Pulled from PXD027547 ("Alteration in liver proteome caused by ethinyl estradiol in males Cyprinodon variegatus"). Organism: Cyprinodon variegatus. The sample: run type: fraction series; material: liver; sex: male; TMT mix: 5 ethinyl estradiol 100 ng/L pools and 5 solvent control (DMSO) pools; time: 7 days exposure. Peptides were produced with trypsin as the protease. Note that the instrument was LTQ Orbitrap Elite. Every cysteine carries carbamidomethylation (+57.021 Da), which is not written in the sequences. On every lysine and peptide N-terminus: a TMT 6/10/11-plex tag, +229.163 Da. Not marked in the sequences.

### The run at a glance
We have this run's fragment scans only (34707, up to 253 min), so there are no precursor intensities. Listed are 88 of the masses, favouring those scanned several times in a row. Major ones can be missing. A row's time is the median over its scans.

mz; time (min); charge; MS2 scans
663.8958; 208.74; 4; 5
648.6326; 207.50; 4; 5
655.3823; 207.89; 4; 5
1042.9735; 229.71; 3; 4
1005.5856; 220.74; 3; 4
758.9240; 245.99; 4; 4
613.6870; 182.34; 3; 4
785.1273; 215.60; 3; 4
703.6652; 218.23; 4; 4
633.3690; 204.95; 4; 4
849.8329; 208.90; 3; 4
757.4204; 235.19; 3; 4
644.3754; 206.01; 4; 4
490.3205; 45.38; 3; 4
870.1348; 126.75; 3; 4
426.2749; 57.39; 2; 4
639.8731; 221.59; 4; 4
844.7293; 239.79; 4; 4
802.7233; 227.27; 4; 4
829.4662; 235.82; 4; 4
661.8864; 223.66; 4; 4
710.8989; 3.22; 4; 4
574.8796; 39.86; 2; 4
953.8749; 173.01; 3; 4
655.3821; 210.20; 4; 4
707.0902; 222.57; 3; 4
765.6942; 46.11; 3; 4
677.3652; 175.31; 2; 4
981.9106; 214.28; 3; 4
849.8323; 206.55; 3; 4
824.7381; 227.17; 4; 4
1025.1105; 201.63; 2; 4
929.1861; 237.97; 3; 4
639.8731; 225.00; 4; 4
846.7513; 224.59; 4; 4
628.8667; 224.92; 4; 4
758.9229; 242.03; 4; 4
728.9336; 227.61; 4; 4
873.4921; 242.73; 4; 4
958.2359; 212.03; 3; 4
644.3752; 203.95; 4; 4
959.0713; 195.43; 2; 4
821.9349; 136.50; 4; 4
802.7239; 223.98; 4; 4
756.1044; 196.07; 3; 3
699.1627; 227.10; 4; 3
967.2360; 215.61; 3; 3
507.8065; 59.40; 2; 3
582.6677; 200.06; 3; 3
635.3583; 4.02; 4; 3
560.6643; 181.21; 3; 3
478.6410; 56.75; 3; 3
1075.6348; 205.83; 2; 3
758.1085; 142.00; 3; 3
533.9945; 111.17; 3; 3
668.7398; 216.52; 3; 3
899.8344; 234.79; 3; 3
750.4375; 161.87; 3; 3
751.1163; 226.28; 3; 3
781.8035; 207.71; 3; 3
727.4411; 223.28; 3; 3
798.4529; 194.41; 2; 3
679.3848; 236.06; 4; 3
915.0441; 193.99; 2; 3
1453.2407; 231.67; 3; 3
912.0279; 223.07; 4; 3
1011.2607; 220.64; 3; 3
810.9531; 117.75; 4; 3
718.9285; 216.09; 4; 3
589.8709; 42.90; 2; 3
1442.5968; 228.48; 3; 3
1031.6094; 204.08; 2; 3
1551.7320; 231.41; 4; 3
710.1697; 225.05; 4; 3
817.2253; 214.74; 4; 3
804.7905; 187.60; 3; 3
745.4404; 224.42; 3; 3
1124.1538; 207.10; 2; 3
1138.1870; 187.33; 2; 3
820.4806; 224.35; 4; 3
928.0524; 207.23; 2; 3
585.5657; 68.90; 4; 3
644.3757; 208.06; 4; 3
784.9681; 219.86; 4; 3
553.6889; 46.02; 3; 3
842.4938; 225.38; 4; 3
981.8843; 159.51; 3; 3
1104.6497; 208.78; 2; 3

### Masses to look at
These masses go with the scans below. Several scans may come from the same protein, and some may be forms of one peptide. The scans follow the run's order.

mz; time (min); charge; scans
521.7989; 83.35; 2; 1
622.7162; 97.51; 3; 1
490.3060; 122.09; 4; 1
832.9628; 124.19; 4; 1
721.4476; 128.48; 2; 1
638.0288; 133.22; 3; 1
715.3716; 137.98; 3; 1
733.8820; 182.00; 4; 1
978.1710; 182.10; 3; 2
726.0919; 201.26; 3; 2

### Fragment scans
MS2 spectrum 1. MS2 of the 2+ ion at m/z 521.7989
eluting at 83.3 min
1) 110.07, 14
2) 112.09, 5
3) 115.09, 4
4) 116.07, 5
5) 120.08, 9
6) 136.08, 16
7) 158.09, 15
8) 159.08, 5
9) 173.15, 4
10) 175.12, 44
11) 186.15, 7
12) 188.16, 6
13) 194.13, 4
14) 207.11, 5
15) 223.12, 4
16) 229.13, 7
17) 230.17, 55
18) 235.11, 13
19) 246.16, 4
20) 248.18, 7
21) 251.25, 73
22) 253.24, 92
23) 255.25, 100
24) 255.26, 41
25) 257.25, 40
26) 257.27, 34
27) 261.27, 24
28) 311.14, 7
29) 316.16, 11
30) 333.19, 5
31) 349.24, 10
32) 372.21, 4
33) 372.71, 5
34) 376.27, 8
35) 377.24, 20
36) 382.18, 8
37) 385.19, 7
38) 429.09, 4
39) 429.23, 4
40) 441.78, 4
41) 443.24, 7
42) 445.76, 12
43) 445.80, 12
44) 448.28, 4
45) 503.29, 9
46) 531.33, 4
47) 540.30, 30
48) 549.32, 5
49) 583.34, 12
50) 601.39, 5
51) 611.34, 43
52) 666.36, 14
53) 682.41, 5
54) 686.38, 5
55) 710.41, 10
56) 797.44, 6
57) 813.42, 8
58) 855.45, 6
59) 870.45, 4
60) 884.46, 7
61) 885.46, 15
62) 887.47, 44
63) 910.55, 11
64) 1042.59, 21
Potential peptides:
1. FYAVSAR - 0.99
Annotation: {"y1+": 175.12, "y2+": 246.16, "y3+": 333.19, "y5+": 503.29, "y6+": 666.36, "b1+": 377.24, "b2+": 540.30, "b3+": 611.34, "b4+": 710.41, "b5+": 797.44, "y1-NH3+": 158.09, "y2-NH3+": 229.13, "y3-NH3+": 316.16, "a1+": 349.24, "a3+": 583.34, "a4+": 682.41, "precursor+": 1042.59, "immonium R-NH3": 112.09, "immonium F": 120.08, "immonium Y": 136.08, "whole tag": 230.17}

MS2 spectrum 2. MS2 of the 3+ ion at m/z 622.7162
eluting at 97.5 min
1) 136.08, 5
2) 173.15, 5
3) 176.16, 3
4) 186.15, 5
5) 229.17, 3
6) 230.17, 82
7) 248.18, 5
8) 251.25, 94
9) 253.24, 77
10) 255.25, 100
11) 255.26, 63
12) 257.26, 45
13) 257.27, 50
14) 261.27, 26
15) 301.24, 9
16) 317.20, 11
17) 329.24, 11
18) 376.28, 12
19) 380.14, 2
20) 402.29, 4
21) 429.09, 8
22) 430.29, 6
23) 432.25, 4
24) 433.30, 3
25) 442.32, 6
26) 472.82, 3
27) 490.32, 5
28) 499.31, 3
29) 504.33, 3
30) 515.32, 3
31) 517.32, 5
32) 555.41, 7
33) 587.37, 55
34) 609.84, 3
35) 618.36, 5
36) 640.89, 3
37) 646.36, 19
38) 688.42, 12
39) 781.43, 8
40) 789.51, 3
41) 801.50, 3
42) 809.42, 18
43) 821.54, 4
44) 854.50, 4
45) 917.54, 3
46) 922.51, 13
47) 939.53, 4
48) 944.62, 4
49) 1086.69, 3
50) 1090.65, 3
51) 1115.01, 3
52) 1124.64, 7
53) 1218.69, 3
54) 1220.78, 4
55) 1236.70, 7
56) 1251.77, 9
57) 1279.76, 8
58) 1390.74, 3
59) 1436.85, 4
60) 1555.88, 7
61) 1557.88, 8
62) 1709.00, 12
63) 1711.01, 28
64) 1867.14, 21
Potential peptides:
1. SLSEYIKPGGK - 0.99
Annotation: {"y1+": 376.28, "y2+": 433.30, "y3+": 490.32, "y4+": 587.37, "y5+": 944.62, "y5++": 472.82, "y7+": 1220.78, "y9+": 1436.85, "b1+": 317.20, "b2+": 430.29, "b3+": 517.32, "b4+": 646.36, "b5+": 809.42, "b6+": 922.51, "b7+": 1279.76, "b3-H2O+": 499.31, "a2+": 402.29, "a4+": 618.36, "a5+": 781.43, "a7+": 1251.77, "immonium Y": 136.08, "whole tag": 230.17}

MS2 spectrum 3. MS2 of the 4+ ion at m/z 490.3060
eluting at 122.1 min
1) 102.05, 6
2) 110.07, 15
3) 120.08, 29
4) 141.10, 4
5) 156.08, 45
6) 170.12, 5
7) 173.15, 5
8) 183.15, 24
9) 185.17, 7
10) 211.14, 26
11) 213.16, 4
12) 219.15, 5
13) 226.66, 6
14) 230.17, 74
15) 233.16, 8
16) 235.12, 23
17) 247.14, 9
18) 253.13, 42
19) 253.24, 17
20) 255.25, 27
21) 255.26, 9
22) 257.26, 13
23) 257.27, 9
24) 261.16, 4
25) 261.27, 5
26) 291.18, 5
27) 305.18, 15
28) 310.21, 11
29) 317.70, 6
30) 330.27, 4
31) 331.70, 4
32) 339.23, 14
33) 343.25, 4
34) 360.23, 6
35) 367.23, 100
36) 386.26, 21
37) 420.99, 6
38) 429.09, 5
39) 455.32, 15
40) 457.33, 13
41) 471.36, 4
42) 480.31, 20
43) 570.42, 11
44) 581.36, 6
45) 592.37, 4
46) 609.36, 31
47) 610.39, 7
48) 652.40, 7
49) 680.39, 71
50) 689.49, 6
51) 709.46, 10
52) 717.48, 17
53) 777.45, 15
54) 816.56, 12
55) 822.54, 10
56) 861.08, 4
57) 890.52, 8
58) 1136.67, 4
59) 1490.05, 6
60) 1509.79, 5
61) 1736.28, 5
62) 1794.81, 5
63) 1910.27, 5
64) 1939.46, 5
Potential peptides:
1. HIEAPLVFIVKPH - 0.99
Annotation: {"y1+": 156.08, "y2+": 253.13, "y3+": 610.39, "y4+": 709.46, "y5+": 822.54, "b1+": 367.23, "b2+": 480.31, "b3+": 609.36, "b3++": 305.18, "b4+": 680.39, "b5+": 777.45, "b6+": 890.52, "b8+": 1136.67, "y2-H2O+": 235.12, "y3-H2O+": 592.37, "b4-H2O++": 331.70, "a1+": 339.23, "a3+": 581.36, "a4+": 652.40, "internal-PL-CO": 183.15, "internal-LV-CO": 185.17, "internal-PL": 211.14, "internal-LV": 213.16, "internal-VF-CO": 219.15, "internal-FI-CO": 233.16, "internal-VF": 247.14, "internal-FI": 261.16, "internal-PLV": 310.21, "internal-LVF": 360.23, "internal-KP": 455.32, "internal-VK": 457.33, "internal-IVK": 570.42, "internal-FIVK": 717.48, "immonium E": 102.05, "immonium H": 110.07, "immonium F": 120.08, "whole tag": 230.17}

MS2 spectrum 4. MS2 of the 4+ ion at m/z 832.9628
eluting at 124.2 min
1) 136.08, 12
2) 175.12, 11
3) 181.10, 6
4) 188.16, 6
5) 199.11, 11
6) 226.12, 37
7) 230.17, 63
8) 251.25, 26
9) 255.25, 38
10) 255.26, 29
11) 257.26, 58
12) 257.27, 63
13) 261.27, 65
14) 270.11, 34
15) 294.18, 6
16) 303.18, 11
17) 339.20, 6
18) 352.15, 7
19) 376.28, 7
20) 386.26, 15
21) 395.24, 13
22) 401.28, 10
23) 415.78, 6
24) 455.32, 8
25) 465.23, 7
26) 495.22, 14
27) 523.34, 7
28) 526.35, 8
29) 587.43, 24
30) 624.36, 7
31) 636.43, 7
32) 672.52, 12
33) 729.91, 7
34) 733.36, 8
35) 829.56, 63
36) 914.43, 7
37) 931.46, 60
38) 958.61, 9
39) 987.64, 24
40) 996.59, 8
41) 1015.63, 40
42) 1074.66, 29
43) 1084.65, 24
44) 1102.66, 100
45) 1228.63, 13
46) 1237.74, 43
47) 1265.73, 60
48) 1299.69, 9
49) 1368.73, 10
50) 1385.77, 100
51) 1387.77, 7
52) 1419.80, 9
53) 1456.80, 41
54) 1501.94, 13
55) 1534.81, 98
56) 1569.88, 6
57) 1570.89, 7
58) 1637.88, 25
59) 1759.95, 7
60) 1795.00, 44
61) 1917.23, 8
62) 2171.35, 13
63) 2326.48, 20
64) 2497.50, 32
Potential peptides:
1. KIEWSYPGDPQIAPKPTGPFEQR - 0.99
Annotation: {"y1+": 175.12, "y2+": 303.18, "y6+": 733.36, "y8+": 931.46, "y10+": 1385.77, "y11+": 1456.80, "y12+": 1569.88, "y14+": 1795.00, "b1+": 587.43, "b3+": 829.56, "b4+": 1015.63, "b5+": 1102.66, "b6+": 1265.73, "b8+": 1419.80, "b9+": 1534.81, "b11+": 1759.95, "y8-NH3+": 914.43, "y10-NH3+": 1368.73, "b5-H2O+": 1084.65, "b6-H2O++": 624.36, "a2+": 672.52, "a4+": 987.64, "a5+": 1074.66, "a6+": 1237.74, "internal-PT-H2O": 181.10, "internal-PT": 199.11, "internal-PQ": 226.12, "internal-PGD": 270.11, "internal-PQI": 339.20, "internal-PK": 455.32, "internal-PGDPQ": 495.22, "internal-APK": 526.35, "immonium Y": 136.08, "whole tag": 230.17, "y12+ isotope": 1570.89}

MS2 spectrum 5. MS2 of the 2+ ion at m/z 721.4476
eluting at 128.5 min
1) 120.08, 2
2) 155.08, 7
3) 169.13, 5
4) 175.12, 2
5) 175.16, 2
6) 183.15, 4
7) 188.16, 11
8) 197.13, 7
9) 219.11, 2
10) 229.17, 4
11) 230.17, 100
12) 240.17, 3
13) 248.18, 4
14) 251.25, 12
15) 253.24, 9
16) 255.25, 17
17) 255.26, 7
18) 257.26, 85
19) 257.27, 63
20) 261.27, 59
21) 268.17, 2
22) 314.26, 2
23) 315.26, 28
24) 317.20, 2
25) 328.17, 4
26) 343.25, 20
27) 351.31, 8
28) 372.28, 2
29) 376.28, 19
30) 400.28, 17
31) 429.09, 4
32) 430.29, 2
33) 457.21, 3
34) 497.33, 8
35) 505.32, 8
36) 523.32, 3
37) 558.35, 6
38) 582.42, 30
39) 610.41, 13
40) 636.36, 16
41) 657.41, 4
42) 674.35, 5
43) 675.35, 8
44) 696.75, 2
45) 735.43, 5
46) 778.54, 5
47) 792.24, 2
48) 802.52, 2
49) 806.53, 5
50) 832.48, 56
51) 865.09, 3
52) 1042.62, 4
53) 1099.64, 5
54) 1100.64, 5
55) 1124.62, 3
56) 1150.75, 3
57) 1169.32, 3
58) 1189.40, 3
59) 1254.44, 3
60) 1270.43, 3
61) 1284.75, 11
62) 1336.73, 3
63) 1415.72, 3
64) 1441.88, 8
Potential peptides:
1. IGPIPVMEK - 0.99
Annotation: {"y1+": 376.28, "y2+": 505.32, "y3+": 636.36, "y4+": 735.43, "y5+": 832.48, "y7+": 1042.62, "y8+": 1099.64, "b1+": 343.25, "b2+": 400.28, "b3+": 497.33, "b4+": 610.41, "b6+": 806.53, "a1+": 315.26, "a2+": 372.28, "a4+": 582.42, "a6+": 778.54, "precursor+": 1441.88, "internal-GPI": 268.17, "internal-PVM": 328.17, "internal-PVME": 457.21, "whole tag": 230.17, "y8+ isotope": 1100.64}

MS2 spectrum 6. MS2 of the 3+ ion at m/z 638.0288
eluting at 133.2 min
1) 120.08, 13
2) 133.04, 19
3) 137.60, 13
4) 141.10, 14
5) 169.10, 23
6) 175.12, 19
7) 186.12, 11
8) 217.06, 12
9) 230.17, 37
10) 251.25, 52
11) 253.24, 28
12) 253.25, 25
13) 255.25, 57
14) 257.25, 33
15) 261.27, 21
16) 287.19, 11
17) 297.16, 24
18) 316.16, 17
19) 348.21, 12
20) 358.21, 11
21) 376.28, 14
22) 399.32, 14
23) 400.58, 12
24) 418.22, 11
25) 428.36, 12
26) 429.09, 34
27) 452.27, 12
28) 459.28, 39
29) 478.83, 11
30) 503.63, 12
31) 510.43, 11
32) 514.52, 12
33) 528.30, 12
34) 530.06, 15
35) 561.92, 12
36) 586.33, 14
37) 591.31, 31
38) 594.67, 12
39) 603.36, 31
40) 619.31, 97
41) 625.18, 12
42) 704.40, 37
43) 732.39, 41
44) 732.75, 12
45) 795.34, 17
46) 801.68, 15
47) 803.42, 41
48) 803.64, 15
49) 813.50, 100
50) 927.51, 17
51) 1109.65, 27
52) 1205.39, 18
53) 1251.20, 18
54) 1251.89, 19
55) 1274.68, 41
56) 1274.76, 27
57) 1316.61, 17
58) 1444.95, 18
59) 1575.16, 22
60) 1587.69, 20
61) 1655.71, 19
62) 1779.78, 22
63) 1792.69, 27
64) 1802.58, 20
Potential peptides:
1. TGACIAPAQPLPAFIR - 0.90
Annotation: {"y1+": 175.12, "y5+": 603.36, "y7+": 813.50, "y10+": 1109.65, "b3+": 459.28, "b4+": 619.31, "b5+": 732.39, "b6+": 803.42, "y5-NH3+": 586.33, "a4+": 591.31, "a5+": 704.40, "internal-PAQ": 297.16, "internal-PAF": 316.16, "immonium F": 120.08, "immonium C(cam)": 133.04, "whole tag": 230.17}

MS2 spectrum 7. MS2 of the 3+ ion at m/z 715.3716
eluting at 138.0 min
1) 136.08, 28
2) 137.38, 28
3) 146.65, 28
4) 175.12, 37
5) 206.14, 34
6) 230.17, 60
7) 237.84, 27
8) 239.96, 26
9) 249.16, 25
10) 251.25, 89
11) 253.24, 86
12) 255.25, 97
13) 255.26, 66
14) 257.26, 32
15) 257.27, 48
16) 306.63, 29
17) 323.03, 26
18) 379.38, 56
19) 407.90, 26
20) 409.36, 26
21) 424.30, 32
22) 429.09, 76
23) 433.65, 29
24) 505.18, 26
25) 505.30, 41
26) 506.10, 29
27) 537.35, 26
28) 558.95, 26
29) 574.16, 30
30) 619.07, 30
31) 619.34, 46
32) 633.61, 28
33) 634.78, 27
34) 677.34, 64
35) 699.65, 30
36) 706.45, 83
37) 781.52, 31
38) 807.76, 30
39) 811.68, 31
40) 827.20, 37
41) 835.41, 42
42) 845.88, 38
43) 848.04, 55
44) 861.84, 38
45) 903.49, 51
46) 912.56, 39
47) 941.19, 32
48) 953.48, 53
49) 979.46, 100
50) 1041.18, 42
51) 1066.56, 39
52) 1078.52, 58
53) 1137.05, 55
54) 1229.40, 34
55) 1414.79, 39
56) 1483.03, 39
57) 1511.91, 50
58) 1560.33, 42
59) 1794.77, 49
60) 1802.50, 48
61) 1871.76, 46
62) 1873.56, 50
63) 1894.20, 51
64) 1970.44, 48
Potential peptides:
1. FQNSESGVIYITCQLR - 0.99
Annotation: {"y1+": 175.12, "y5+": 677.34, "y7+": 953.48, "y8+": 1066.56, "b2+": 505.30, "b3+": 619.34, "b5+": 835.41, "b7+": 979.46, "b8+": 1078.52, "immonium Y": 136.08, "whole tag": 230.17}

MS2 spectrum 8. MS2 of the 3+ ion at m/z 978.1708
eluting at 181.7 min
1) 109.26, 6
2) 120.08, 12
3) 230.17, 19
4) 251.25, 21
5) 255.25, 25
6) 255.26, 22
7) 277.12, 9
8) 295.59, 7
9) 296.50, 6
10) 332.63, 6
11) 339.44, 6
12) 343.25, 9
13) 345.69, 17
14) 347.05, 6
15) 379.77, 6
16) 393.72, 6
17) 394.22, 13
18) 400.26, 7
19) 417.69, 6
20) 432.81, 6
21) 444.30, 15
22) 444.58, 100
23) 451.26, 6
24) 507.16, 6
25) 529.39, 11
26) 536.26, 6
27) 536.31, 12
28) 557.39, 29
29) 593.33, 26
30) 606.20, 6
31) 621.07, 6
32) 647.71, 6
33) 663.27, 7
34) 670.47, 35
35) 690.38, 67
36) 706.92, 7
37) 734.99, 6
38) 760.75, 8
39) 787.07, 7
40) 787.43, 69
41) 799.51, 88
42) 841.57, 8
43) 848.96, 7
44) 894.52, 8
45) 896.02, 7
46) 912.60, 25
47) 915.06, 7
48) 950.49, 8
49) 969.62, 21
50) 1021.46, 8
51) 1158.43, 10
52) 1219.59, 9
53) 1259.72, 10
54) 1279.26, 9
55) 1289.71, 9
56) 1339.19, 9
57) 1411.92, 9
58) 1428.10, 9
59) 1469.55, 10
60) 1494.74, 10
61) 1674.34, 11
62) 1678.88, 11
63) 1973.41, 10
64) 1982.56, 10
Potential peptides:
1. LTILEIGCGTGTNFEFYPPGCK - 0.99
Annotation: {"y2+": 536.31, "y3+": 593.33, "y4+": 690.38, "y4++": 345.69, "y5+": 787.43, "y5++": 394.22, "y6+": 950.49, "b1+": 343.25, "b2+": 444.30, "b3+": 557.39, "b4+": 670.47, "b5+": 799.51, "b6+": 912.60, "b7+": 969.62, "a3+": 529.39, "internal-FE": 277.12, "immonium F": 120.08, "whole tag": 230.17}

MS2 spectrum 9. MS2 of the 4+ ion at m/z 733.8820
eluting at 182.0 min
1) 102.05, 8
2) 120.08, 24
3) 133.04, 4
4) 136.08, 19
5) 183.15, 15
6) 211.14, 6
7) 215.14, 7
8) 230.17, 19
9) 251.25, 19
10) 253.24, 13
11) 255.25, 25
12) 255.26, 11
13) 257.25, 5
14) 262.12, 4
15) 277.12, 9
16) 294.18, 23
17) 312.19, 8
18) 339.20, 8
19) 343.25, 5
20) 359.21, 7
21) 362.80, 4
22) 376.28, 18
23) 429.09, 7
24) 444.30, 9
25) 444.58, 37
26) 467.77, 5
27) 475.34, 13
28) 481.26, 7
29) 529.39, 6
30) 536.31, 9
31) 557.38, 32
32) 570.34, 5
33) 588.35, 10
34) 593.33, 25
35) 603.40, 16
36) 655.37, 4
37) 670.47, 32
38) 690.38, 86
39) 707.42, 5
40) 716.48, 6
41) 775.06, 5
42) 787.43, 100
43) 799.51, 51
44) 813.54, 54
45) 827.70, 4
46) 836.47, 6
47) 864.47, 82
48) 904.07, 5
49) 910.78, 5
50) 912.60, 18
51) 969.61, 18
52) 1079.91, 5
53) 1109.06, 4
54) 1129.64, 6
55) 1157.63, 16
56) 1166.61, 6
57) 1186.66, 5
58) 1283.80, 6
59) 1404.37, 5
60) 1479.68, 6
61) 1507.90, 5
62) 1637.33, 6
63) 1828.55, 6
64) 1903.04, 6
The same neutral mass as scan 8, in a different charge state and at about the same time. The peaks in common include that scan's b4+, b5+, b6+, b7+, y2+, y3+, y4+ and y5+.
Potential peptides:
1. LTILEIGCGTGTNFEFYPPGCK - 0.99
Annotation: {"y1+": 376.28, "y2+": 536.31, "y3+": 593.33, "y4+": 690.38, "y5+": 787.43, "b1+": 343.25, "b2+": 444.30, "b3+": 557.38, "b4+": 670.47, "b5+": 799.51, "b6+": 912.60, "b7+": 969.61, "b8+": 1129.64, "b9+": 1186.66, "a3+": 529.39, "internal-TI": 215.14, "internal-NF": 262.12, "internal-FE": 277.12, "immonium E": 102.05, "immonium F": 120.08, "immonium C(cam)": 133.04, "immonium Y": 136.08, "whole tag": 230.17}
Apparently also in the isolation window: GSLTFEPLTLVPIQVK/3 at m/z 734.12, with y2+ 475.34, b4+ 588.35, y3+ 603.40, y4+ 716.48, y5+ 813.54, b6+ 864.47

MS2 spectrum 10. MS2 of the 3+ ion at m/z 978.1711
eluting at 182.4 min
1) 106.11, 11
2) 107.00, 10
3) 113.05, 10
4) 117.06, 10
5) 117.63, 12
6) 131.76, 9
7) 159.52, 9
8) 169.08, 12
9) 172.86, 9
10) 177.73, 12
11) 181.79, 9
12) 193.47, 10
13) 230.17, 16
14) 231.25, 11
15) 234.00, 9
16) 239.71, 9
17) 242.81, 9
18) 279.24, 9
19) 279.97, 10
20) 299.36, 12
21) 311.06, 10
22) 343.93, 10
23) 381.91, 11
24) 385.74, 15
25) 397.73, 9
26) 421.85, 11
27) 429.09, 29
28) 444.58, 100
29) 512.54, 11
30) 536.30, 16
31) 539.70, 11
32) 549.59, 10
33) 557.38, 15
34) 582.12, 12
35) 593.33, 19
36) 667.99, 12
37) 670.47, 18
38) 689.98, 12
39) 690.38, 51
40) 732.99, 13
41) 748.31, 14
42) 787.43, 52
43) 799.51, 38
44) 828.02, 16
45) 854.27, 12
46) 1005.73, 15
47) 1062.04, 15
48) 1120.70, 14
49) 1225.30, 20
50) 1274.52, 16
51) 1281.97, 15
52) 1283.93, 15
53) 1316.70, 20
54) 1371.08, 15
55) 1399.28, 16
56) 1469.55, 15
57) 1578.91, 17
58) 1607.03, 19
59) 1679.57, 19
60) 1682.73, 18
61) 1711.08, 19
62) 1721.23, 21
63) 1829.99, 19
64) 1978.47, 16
Same precursor as scan 8. Recurring here: that scan's b3+, b4+, b5+, y2+, y3+, y4+ and y5+.
Potential peptides:
1. LTILEIGCGTGTNFEFYPPGCK - 0.90
Annotation: {"y2+": 536.30, "y3+": 593.33, "y4+": 690.38, "y5+": 787.43, "b3+": 557.38, "b4+": 670.47, "b5+": 799.51, "whole tag": 230.17}

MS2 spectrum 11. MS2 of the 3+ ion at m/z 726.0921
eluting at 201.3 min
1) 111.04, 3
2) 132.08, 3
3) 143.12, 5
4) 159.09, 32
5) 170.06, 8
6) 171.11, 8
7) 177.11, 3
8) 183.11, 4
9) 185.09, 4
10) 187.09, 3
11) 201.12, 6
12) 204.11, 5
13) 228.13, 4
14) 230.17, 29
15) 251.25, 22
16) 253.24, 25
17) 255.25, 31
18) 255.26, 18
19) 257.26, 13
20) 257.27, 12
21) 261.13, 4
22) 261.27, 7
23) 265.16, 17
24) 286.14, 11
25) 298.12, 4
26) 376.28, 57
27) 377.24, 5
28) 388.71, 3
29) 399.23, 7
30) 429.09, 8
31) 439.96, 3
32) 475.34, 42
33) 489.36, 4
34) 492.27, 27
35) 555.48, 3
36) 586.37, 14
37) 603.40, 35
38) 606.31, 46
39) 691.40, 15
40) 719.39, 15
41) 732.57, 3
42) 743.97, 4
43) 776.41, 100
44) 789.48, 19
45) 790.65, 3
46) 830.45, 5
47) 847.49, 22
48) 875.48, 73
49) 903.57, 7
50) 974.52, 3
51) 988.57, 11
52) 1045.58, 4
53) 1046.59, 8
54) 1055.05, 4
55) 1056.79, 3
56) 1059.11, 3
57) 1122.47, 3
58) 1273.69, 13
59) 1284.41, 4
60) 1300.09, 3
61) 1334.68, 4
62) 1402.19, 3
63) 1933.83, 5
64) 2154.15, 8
Potential peptides:
1. FDNIGVIGLDLWQVK as its M+1 isotope - 0.99
Annotation: {"y1+": 376.28, "y2+": 475.34, "y3+": 603.40, "y4+": 789.48, "b1+": 377.24, "b2+": 492.27, "b3+": 606.31, "b4+": 719.39, "b5+": 776.41, "b6+": 875.48, "b7+": 988.57, "b8+": 1045.58, "y3-NH3+": 586.37, "a4+": 691.40, "a6+": 847.49, "internal-IG-CO": 143.12, "internal-IG": 171.11, "internal-NI": 228.13, "internal-GLD": 286.14, "internal-IGLD": 399.23, "immonium W": 159.09, "whole tag": 230.17, "b8+ isotope": 1046.59}

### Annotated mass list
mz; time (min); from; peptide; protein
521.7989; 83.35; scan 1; FYAVSAR; Calreticulin (A0A3Q2G0E5)
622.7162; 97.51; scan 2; SLSEYIKPGGK; Thiol methyltransferase 1A (A0A3Q2DLE0)
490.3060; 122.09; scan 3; HIEAPLVFIVKPH; Thiol methyltransferase 1A (A0A3Q2DLE0)
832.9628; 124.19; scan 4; KIEWSYPGDPQIAPKPTGPFEQR; Zona pellucida sperm-binding protein 3 (A0A3Q2E210)
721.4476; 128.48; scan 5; IGPIPVMEK; Zona pellucida sperm-binding protein 3 (A0A3Q2E210)
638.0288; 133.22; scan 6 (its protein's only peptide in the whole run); TGACIAPAQPLPAFIR; Arsenite methyltransferase (A0A3Q2GNH6) (rests on one peptide)
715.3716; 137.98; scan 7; FQNSESGVIYITCQLR; Zona pellucida sperm-binding protein 3 (A0A3Q2E210)
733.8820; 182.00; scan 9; LTILEIGCGTGTNFEFYPPGCK; Thiol methyltransferase 1A (A0A3Q2DLE0)
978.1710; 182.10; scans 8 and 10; LTILEIGCGTGTNFEFYPPGCK; Thiol methyltransferase 1A (A0A3Q2DLE0)
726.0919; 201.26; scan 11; FDNIGVIGLDLWQVK as its M+1 isotope; Calreticulin (A0A3Q2G0E5)

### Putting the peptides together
- Scans 1 and 11: 2 peptides of Calreticulin (A0A3Q2G0E5). These scans cover residues 73-79 and 307-321 of its 421 residues.
- Scans 2, 3, 8, 9 and 10: 3 peptides of Thiol methyltransferase 1A (A0A3Q2DLE0). These scans cover residues 60-92 and 223-235 of its 242 residues.
- Scans 4, 5 and 7: 3 peptides of Zona pellucida sperm-binding protein 3 (A0A3Q2E210). These scans cover residues 44-66, 300-315 and 411-419 of its 421 residues.